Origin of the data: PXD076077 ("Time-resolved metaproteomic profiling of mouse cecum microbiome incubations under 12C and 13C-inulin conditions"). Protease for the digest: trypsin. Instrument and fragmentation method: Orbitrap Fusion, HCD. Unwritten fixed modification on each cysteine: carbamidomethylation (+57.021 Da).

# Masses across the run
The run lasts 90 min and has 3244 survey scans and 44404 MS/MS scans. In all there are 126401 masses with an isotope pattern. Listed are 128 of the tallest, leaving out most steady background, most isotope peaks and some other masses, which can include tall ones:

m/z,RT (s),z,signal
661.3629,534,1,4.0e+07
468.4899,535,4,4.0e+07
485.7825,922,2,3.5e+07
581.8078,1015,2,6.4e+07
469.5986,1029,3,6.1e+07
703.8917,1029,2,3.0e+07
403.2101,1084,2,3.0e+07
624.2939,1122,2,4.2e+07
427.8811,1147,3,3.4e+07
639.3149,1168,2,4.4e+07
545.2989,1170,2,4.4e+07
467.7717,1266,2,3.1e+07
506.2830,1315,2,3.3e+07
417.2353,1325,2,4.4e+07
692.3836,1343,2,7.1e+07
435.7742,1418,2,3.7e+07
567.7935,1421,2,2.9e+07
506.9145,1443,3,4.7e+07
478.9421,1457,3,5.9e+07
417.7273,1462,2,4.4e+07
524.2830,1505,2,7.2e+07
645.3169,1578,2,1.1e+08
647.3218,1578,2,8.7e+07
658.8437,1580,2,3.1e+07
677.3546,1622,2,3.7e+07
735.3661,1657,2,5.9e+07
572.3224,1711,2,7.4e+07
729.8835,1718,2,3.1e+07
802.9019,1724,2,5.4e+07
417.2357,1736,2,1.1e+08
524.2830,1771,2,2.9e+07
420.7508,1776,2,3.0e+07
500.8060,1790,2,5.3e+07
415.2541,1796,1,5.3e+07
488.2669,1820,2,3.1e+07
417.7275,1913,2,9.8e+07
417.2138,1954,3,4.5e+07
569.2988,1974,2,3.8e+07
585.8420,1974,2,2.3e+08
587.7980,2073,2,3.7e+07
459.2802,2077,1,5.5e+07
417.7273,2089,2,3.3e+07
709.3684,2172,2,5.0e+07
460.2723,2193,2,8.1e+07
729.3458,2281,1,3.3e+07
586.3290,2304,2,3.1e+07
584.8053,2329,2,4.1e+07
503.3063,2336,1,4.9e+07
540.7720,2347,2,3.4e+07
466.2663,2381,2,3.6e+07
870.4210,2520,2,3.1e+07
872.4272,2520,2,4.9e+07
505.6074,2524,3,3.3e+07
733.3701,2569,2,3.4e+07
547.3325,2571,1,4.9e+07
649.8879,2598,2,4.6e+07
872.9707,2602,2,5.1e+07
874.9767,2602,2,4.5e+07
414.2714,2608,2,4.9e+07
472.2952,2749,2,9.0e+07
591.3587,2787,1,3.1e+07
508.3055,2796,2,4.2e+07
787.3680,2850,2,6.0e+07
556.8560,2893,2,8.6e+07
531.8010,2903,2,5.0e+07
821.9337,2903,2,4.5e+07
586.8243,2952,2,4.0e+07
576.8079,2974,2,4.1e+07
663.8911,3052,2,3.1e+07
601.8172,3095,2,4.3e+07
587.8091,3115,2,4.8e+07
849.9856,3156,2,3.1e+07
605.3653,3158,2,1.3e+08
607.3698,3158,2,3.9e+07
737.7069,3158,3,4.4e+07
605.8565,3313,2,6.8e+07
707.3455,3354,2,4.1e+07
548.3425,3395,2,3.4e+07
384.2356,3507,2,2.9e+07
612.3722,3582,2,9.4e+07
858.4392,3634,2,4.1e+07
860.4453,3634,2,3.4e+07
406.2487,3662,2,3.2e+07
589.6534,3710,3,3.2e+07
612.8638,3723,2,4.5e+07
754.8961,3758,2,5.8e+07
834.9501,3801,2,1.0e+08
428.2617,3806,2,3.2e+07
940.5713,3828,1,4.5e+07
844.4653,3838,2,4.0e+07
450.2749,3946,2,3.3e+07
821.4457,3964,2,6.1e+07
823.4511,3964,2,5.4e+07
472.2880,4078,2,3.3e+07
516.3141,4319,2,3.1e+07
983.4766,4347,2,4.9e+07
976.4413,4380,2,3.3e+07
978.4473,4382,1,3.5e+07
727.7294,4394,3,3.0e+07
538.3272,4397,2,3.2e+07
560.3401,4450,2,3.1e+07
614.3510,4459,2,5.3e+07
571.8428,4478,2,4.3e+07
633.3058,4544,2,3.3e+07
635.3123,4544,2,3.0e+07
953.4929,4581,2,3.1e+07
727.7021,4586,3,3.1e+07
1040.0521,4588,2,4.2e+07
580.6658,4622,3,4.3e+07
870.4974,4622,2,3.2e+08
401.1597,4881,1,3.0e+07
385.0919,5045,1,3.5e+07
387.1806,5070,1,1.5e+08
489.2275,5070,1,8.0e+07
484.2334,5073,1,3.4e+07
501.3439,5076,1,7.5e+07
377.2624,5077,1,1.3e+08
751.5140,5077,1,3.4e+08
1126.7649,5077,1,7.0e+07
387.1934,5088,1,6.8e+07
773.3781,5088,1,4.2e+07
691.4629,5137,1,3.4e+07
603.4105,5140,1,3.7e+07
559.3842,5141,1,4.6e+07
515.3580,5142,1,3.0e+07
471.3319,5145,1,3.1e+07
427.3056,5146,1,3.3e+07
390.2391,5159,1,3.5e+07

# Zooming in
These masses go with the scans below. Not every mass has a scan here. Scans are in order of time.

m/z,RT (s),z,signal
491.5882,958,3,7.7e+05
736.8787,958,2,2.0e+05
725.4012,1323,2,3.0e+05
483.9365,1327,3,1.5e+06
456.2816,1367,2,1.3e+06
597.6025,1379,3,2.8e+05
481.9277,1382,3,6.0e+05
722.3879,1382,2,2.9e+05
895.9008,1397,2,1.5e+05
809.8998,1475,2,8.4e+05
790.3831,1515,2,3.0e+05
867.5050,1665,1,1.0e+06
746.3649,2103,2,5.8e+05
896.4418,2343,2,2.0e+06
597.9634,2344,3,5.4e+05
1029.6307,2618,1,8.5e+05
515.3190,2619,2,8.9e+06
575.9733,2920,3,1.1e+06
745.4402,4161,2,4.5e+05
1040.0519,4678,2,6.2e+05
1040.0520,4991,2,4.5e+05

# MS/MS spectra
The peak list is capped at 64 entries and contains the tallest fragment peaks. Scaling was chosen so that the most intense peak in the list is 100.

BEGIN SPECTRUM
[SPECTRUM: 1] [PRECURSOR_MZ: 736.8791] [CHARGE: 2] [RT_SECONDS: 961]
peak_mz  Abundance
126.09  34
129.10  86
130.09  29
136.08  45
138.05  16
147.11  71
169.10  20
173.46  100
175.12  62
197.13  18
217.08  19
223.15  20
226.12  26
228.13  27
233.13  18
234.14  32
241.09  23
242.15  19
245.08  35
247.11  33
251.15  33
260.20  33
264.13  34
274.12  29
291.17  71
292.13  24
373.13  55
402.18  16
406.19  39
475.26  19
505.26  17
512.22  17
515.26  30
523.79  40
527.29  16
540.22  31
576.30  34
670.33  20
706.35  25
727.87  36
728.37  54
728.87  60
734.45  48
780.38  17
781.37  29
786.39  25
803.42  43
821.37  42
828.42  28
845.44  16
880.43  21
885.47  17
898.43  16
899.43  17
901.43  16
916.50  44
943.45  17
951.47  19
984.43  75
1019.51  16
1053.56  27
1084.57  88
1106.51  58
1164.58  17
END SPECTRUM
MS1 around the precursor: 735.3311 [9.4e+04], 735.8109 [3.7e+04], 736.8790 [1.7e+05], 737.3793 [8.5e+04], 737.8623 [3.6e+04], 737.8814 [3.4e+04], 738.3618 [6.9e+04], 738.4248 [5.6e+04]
Candidate: QYQHIQVAVDGSK - 0.99
Ion assignments: y1-H2O+ 129.10, y1+ 147.11, y3+ 291.17, prec-NH3++ iso1 728.87, prec-NH3++ 728.37, imm. Y 136.08, y9+ 916.50, y8+ 803.42, y4+ 406.19, prec-H2O++ 727.87, a2+ 264.13, y6+ 576.30, y2+ 234.14, b4-NH3+ 540.22, b6-NH3+ 781.37, b2-H2O+ 274.12, y1-NH3+ 130.09, y10+ 1053.56, y8-NH3+ 786.39, b2+ 292.13, b7-NH3+ 880.43, b5+ 670.33, b8-NH3+ 951.47, b10-H2O+ 1164.58, y5+ 505.26, b6-H2O+ 780.38, y10++ 527.29, b3-H2O+ 402.18

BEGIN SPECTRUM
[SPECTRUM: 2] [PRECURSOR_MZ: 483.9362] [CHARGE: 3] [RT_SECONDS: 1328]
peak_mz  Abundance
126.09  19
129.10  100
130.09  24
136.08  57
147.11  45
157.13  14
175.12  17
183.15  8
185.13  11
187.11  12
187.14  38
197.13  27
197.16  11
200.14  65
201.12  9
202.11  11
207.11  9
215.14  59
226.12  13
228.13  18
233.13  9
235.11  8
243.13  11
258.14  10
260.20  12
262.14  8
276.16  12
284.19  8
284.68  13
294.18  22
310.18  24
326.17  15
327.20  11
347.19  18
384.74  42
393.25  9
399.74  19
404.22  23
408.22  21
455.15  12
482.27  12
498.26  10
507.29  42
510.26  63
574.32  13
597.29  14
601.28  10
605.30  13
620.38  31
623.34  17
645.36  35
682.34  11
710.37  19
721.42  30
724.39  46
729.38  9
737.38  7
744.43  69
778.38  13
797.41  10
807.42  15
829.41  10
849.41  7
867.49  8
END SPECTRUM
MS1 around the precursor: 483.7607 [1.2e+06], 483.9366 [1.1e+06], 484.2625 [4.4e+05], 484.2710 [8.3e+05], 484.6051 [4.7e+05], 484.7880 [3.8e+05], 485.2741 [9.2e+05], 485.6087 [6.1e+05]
Candidate: KLEDDKTIVNFK - 0.99
Ion assignments: y1-H2O+ 129.10, y1+ 147.11, y4+ 507.29, y5+ 620.38, y6+ 721.42, y1-NH3+ 130.09, y2+ 294.18, y3+ 408.22, b5+ 601.28, b6+ 729.38

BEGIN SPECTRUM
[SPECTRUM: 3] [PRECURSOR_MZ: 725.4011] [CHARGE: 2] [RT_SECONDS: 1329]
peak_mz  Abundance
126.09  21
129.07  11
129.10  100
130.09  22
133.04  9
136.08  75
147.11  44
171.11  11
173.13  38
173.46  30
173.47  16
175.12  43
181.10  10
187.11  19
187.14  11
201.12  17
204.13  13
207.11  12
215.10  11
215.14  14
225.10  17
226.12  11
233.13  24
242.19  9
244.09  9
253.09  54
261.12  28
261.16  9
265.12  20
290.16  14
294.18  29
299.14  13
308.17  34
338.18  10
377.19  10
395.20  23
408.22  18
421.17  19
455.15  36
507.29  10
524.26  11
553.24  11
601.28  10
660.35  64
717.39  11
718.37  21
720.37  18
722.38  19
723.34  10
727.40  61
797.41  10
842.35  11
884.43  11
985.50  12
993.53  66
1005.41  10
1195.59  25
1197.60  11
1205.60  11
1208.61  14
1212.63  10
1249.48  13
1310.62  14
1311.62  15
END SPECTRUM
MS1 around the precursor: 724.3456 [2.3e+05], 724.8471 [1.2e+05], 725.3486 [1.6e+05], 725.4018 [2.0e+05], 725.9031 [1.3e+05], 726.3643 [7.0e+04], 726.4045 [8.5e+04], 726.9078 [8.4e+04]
The same neutral mass as scan 2, at another charge and at about the same time. Shared peaks include scan 2's b5+, y1+, y2+, y3+ and y4+.
Candidate: KLEDDKTIVNFK - 0.90
Ion assignments: y1-H2O+ 129.10, y1+ 147.11, y2+ 294.18, y1-NH3+ 130.09, y3+ 408.22, y10+ 1208.61, y4+ 507.29, b5+ 601.28, b2+ 242.19

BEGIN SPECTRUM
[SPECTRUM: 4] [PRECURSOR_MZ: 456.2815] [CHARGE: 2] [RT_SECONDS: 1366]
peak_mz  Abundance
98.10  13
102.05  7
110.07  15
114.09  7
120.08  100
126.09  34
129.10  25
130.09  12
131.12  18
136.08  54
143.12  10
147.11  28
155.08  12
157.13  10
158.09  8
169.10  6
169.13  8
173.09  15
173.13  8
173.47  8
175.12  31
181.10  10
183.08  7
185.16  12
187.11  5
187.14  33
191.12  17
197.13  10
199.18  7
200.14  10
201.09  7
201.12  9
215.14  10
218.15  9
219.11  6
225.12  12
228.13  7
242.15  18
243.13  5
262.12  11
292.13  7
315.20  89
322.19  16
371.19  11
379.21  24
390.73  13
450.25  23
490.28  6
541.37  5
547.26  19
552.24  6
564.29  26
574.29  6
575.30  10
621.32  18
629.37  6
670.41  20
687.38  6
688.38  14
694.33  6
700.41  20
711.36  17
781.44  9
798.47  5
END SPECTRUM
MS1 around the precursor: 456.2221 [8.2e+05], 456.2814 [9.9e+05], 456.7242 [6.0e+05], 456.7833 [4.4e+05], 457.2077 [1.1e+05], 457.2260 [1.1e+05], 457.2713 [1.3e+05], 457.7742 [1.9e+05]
Candidate: IQELIPAK - 0.99
Ion assignments: y3+ 315.20, y1+ 147.11, y1-H2O+ 129.10, y6+ 670.41, b2+ 242.15, y7-H2O++ 390.73, y1-NH3+ 130.09, b2-NH3+ 225.12, b3+ 371.19, y2-H2O+ 200.14, y7-NH3+ 781.44, y2-NH3+ 201.12, y2+ 218.15, imm. E 102.05, y7+ 798.47, y5+ 541.37

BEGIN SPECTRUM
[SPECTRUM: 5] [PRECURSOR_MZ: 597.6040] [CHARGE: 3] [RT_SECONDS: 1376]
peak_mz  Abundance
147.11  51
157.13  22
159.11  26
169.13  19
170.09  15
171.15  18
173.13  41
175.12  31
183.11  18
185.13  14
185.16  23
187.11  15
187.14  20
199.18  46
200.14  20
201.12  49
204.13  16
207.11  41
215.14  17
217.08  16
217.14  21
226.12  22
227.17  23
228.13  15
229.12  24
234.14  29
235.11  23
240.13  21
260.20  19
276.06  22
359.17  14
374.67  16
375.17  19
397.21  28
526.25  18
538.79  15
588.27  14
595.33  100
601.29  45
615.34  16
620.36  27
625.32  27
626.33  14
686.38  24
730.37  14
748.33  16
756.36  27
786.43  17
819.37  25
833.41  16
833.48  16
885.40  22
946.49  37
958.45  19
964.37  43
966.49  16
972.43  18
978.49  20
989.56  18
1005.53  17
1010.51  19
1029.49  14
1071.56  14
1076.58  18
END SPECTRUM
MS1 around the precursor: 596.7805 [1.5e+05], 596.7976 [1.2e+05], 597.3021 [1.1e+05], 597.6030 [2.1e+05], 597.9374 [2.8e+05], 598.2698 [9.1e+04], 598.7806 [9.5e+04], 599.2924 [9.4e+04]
Candidate: IRDTDM(ox)ASEMVEYSK - 0.99
Ion assignments: y1+ 147.11, b5+ 601.29, y2+ 234.14, y3+ 397.21, y5+ 625.32, y6+ 756.36, b7+ 819.37, y7+ 885.40, y4+ 526.25, y8+ 972.43, b6+ 748.33, b6++ 374.67

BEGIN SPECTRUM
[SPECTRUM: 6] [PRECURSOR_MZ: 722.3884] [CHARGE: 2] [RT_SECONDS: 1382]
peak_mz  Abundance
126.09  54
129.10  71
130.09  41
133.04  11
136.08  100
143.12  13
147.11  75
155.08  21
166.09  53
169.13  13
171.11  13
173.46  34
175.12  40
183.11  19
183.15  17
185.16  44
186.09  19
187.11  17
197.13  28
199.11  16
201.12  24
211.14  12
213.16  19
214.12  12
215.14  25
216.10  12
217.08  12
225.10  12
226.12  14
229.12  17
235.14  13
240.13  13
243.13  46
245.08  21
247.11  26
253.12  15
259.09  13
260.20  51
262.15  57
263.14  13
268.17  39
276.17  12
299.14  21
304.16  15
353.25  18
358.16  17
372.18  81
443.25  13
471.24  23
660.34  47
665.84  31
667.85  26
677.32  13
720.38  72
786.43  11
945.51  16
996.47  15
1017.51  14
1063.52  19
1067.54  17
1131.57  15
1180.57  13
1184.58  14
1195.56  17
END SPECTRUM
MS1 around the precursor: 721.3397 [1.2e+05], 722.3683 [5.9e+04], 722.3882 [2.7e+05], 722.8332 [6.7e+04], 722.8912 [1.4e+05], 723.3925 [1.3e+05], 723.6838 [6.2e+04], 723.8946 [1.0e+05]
Candidate: LPGITEKDTNDIK - 0.99
Ion assignments: y1+ 147.11, y1-H2O+ 129.10, y2+ 260.20, y1-NH3+ 130.09, b3+ 268.17, y12++ 665.84, y9+ 1063.52, a2+ 183.15, b11+ 1184.58, b2+ 211.14

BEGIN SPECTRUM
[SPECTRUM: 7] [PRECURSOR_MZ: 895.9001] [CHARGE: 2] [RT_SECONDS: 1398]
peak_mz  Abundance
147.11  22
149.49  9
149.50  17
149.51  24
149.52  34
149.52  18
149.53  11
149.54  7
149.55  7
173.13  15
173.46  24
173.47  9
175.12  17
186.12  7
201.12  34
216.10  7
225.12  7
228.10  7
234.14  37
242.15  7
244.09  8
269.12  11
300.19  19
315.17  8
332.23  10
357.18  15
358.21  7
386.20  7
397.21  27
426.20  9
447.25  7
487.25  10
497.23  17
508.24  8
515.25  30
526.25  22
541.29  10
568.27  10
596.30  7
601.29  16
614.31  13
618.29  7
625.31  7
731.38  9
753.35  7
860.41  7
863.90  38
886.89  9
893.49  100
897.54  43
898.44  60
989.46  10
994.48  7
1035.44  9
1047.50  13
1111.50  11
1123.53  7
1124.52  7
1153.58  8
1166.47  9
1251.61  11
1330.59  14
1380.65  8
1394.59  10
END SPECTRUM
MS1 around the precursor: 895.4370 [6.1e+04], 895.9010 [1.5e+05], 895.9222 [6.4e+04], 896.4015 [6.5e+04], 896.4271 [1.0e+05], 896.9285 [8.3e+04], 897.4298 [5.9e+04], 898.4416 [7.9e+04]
Same neutral mass as scan 5, in a different charge state and at about the same time. Recurring here: that scan's b5+, y1+, y2+, y3+, y4+ and y5+.
Candidate: IRDTDM(ox)ASEMVEYSK - 0.95
Ion assignments: prec-CH4SO++ 863.90, y2+ 234.14, y3+ 397.21, y1+ 147.11, y4+ 526.25, b5+ 601.29, b12-CH4SO+ 1330.59, b12+ 1394.59, b10+ 1166.47, prec-H2O++ 886.89, b9+ 1035.44, y4-H2O+ 508.24, y5+ 625.31

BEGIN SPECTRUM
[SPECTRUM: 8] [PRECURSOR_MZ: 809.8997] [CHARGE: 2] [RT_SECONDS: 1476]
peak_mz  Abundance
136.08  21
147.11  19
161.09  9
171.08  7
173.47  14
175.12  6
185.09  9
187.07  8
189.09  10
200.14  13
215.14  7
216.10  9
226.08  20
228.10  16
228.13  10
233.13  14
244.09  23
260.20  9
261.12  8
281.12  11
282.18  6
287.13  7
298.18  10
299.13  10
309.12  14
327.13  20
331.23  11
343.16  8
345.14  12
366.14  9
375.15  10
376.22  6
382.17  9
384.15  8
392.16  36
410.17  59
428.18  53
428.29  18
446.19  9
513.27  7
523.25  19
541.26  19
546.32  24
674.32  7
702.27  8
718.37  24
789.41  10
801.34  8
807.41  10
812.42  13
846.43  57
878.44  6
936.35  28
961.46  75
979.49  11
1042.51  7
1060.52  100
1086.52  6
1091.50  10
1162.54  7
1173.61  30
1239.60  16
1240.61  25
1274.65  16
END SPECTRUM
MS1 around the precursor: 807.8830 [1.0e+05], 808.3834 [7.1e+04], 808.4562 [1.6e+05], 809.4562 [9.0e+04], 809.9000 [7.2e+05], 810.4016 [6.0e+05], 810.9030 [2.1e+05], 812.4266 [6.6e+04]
Candidate: ENTTIVDGAGDSQAIK - 0.99
Ion assignments: y11+ 1060.52, y10+ 961.46, y9+ 846.43, b4-H2O+ 428.18, y12+ 1173.61, y7+ 718.37, y5+ 546.32, b2+ 244.09, b2-H2O+ 226.08, b3-H2O+ 327.13, y1+ 147.11, b5-H2O+ 541.26, y13+ 1274.65, b3+ 345.14, y3+ 331.23, y8+ 789.41, b4+ 446.19, a2+ 216.10, y2+ 260.20, int. VDGA 343.16, int. TI 215.14, y11-H2O+ 1042.51, int. SQA 287.13

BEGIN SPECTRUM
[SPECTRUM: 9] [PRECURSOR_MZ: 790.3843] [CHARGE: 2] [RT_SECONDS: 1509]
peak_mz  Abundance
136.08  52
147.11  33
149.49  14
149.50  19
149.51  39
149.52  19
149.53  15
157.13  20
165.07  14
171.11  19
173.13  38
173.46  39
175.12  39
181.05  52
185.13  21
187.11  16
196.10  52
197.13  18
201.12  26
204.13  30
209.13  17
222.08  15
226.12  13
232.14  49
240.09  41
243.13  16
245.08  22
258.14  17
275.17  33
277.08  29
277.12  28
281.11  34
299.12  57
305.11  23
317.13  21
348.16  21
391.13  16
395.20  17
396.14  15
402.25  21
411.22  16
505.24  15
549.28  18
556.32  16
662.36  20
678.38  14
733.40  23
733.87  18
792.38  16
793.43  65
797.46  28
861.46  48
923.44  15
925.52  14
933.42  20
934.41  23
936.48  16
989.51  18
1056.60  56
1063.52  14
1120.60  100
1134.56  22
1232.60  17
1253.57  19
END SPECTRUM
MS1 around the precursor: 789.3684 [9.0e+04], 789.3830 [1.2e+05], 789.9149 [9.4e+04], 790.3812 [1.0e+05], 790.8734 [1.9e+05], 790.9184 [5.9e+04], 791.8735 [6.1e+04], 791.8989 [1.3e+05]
Candidate: TVM(ox)ENQGAALM(ox)GIGR - 0.99
Ion assignments: y2+ 232.14, y9+ 861.46, y1+ 175.12, a2+ 173.13, y9-CH4SO+ 797.46, b2+ 201.12, y7+ 733.40, b3+ 348.16, y4+ 402.25, y6+ 662.36, y10+ 989.51, y5+ 549.28, y12+ 1232.60, y10-CH4SO+ 925.52

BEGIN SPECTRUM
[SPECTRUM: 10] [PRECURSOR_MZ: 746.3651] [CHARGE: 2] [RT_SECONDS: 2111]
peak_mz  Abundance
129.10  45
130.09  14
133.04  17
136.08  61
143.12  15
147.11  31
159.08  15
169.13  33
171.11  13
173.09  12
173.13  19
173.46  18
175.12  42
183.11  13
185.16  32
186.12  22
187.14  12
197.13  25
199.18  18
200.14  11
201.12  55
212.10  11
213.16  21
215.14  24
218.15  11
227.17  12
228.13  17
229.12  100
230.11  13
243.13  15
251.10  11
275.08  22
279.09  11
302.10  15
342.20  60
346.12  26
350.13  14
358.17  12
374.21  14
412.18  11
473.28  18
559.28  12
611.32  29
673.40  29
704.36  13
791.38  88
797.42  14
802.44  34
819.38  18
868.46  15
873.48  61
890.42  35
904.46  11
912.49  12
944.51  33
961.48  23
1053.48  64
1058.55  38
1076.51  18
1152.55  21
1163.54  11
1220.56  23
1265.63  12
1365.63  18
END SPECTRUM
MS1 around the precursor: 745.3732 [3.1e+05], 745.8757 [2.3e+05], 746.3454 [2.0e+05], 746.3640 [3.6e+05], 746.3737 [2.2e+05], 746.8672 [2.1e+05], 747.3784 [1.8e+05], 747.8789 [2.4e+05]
Candidate: ASSGMNAAESIVQAR - 0.99
Ion assignments: y8+ 873.48, y1+ 175.12, y10+ 1058.55, y7+ 802.44, y9+ 944.51, y6+ 673.40, y4+ 473.28, b2+ 159.08, y3+ 374.21

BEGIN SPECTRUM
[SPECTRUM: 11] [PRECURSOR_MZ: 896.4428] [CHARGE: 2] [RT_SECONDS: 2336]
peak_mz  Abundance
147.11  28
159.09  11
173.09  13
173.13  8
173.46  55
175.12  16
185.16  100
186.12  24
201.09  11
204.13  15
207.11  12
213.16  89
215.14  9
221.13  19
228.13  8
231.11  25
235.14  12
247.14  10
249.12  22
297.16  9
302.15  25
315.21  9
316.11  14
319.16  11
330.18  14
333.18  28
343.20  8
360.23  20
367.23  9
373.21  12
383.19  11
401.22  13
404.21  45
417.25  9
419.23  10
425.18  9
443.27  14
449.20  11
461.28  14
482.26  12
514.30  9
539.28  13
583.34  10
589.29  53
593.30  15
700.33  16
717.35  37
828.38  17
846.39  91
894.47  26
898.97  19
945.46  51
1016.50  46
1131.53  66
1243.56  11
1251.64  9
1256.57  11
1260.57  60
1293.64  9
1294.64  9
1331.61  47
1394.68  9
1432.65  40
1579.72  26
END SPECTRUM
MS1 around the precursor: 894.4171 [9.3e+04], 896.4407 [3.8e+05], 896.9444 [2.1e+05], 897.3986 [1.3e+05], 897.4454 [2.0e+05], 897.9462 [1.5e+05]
Candidate: IVFTAEDAVEQGQAGEK - 0.98
Ion assignments: a2+ 185.16, y8+ 846.39, b2+ 213.16, y11+ 1131.53, y12+ 1260.57, y6+ 589.29, y9+ 945.46, y13+ 1331.61, y10+ 1016.50, y4+ 404.21, y14+ 1432.65, y7+ 717.35, y3+ 333.18, y1+ 147.11, y15+ 1579.72, int. FT-H2O 231.11, int. FT 249.12, b3+ 360.23, int. FT-CO 221.13, y8-H2O+ 828.38, y7-NH3+ 700.33, b4+ 461.28, b4-H2O+ 443.27, int. AED 316.11, int. TA 173.09, int. AE 201.09, int. FTAE 449.20, int. VF 247.14, int. VFTA 419.23, b5-H2O+ 514.30

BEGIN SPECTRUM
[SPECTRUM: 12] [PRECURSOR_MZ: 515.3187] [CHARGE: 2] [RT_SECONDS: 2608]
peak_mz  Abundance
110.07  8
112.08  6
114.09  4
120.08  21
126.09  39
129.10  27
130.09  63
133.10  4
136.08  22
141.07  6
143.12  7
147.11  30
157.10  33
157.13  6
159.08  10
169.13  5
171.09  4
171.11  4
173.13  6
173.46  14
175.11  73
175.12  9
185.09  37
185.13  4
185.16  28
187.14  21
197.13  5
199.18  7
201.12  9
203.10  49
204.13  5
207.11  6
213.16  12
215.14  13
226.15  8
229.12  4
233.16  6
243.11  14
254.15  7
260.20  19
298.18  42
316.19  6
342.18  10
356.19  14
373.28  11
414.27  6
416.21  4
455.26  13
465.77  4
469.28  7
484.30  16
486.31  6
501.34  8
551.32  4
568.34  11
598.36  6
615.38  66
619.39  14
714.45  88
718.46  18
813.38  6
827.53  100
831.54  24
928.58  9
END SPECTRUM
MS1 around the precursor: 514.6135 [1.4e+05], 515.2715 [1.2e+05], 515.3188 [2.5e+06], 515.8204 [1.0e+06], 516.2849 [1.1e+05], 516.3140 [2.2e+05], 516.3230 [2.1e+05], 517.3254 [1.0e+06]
Candidate: TTLVNQLLK - 0.99
Ion assignments: y7+ 827.53, y6+ 714.45, a2+ 175.11, y5+ 615.38, y1-NH3+ 130.09, b2+ 203.10, b3-H2O+ 298.18, b2-H2O+ 185.09, y1+ 147.11, int. LV-CO 185.16, y1-H2O+ 129.10, int. TL-CO 187.14, y2+ 260.20, int. NQ 243.11, int. NQL 356.19, int. LVNQ 455.26, int. TL 215.14, int. LV 213.16, y3+ 373.28, int. VNQ 342.18, y8+ 928.58, y4+ 501.34, int. NQLL 469.28, y5-NH3+ 598.36, y7++ 414.27, b3+ 316.19, int. TL-H2O 197.13

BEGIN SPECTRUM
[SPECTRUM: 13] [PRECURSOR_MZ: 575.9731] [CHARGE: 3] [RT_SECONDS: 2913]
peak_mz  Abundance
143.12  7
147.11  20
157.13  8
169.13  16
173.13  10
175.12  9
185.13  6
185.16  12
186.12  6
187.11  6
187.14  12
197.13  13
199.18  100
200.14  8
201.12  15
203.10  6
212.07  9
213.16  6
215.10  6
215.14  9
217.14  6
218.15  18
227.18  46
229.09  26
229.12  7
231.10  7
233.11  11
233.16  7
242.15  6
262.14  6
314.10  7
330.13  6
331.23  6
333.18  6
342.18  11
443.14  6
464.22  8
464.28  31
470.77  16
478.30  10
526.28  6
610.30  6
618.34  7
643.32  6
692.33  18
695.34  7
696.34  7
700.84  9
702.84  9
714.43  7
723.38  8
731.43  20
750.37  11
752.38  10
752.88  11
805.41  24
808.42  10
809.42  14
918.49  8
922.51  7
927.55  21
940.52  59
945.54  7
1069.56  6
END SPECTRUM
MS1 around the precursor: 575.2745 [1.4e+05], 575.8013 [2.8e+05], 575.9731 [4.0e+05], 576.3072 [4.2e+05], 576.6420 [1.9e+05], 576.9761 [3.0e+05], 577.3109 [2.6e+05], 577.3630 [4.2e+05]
Candidate: LLVDDTEPEHVFIAK - 0.99
Ion assignments: a2+ 199.18, y8+ 940.52, b2+ 227.18, y1+ 147.11, y2+ 218.15, y12-NH3++ 692.33, y8++ 470.77, y2-NH3+ 201.12, int. LV-CO 185.16, y13++ 750.37, y4+ 478.30, y12++ 700.84, y2-H2O+ 200.14, int. PEHVFI 723.38, int. IA-CO 157.13, y8-H2O+ 922.51, int. TE 231.10, y6+ 714.43, y9+ 1069.56, int. LV 213.16, int. IA 185.13, int. VD 215.10, int. VD-CO 187.11, y3+ 331.23, y9-H2O++ 526.28, int. TE-CO 203.10, int. PEHVF 610.30, y11++ 643.32, int. VDD 330.13

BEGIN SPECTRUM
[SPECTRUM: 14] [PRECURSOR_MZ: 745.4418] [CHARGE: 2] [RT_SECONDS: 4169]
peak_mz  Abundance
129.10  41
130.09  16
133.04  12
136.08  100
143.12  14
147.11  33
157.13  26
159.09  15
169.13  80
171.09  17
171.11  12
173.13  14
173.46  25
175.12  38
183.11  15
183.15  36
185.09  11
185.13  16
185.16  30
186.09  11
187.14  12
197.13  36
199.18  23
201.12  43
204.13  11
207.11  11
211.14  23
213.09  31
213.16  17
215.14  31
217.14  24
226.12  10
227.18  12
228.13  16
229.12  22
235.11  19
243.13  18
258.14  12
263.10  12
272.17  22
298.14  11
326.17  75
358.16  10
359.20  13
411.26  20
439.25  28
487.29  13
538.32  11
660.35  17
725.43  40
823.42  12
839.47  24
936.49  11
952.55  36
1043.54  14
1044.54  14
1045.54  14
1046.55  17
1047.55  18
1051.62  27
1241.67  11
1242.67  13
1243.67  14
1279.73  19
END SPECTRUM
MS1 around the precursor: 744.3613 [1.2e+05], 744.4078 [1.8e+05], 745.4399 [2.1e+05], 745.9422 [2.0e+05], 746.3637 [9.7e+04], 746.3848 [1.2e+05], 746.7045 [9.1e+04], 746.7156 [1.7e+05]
Candidate: PLDIVLNPLGVPSR - 0.99
Ion assignments: b3+ 326.17, y7+ 725.43, y1+ 175.12, y9+ 952.55, a2+ 183.15, b4+ 439.25, y10+ 1051.62, y8+ 839.47, b2+ 211.14, a4+ 411.26, y12+ 1279.73, y3+ 359.20, b5+ 538.32

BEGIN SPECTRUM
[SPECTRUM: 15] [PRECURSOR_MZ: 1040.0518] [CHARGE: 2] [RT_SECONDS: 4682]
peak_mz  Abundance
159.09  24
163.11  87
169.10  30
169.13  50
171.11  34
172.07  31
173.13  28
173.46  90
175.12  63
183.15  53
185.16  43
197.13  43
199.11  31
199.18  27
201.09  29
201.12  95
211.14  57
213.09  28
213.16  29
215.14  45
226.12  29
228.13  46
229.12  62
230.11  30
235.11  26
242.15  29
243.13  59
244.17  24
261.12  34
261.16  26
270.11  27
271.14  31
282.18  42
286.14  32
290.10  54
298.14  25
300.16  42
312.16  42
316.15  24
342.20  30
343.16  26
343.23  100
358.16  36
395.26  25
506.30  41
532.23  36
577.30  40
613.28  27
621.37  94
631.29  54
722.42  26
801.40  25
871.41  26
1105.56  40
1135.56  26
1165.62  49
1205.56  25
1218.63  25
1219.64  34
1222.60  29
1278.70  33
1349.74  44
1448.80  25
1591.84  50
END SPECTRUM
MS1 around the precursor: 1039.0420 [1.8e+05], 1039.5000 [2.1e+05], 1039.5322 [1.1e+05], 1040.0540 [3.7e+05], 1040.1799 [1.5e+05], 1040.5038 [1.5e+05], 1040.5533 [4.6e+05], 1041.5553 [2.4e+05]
Candidate: SSDIEVVAINDLTTPALLAH - 0.90
Ion assignments: y6+ 621.37, b6+ 631.29, b3+ 290.10, y11+ 1165.62, y13+ 1349.74, b5+ 532.23, y12+ 1278.70, b6-H2O+ 613.28, y7+ 722.42, b8+ 801.40, y14+ 1448.80

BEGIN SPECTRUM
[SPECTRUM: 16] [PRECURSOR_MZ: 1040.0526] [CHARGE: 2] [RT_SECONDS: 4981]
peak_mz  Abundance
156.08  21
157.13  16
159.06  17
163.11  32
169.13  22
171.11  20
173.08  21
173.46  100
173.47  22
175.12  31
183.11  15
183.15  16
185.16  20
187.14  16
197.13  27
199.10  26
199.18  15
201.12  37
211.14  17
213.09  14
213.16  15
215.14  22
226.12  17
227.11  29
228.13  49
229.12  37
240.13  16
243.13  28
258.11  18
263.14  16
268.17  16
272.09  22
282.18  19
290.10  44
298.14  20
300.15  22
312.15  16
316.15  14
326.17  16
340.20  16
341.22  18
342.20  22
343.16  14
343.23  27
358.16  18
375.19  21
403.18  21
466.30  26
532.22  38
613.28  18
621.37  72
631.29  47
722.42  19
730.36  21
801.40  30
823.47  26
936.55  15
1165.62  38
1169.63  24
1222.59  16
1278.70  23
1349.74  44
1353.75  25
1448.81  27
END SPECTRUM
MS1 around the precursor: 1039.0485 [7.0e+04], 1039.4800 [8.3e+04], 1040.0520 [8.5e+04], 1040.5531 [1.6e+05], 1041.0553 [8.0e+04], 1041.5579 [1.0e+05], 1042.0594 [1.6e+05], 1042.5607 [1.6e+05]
Same precursor as scan 15, but 5 min later. Recurring here: that scan's b6+, b8+, y6+, y7+, y11+, y12+, y13+ and y14+.
Candidate: SSDIEVVAINDLTTPALLAH - 0.99
Ion assignments: y6+ 621.37, b6+ 631.29, y13+ 1349.74, b3+ 290.10, b5+ 532.22, y11+ 1165.62, b8+ 801.40, y2+ 227.11, y14+ 1448.81, int. PALLA 466.30, y8+ 823.47, y12+ 1278.70, int. TTP 300.15, b3-H2O+ 272.09, int. IEV 342.20, y1+ 156.08, b7+ 730.36, a4+ 375.19, b4+ 403.18, int. SDI-H2O 298.14, y7+ 722.42, int. PAL 282.18, int. DIE 358.16, b6-H2O+ 613.28, y3+ 340.20, y9+ 936.55, int. IND 343.16, int. SDI 316.15

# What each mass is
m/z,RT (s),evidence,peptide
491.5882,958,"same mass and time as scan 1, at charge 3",QYQHIQVAVDGSK
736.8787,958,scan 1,QYQHIQVAVDGSK
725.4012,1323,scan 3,KLEDDKTIVNFK
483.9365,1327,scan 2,KLEDDKTIVNFK
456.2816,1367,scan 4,IQELIPAK
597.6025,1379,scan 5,IRDTDM(ox)ASEMVEYSK
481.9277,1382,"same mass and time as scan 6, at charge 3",LPGITEKDTNDIK
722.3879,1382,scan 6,LPGITEKDTNDIK
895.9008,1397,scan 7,IRDTDM(ox)ASEMVEYSK
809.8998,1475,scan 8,ENTTIVDGAGDSQAIK
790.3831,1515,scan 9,TVM(ox)ENQGAALM(ox)GIGR
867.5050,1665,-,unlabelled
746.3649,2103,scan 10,ASSGMNAAESIVQAR
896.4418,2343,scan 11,IVFTAEDAVEQGQAGEK
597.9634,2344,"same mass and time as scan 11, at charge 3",IVFTAEDAVEQGQAGEK
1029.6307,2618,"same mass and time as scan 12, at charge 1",TTLVNQLLK
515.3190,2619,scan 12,TTLVNQLLK
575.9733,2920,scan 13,LLVDDTEPEHVFIAK
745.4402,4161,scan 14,PLDIVLNPLGVPSR
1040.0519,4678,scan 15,SSDIEVVAINDLTTPALLAH
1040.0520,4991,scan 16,SSDIEVVAINDLTTPALLAH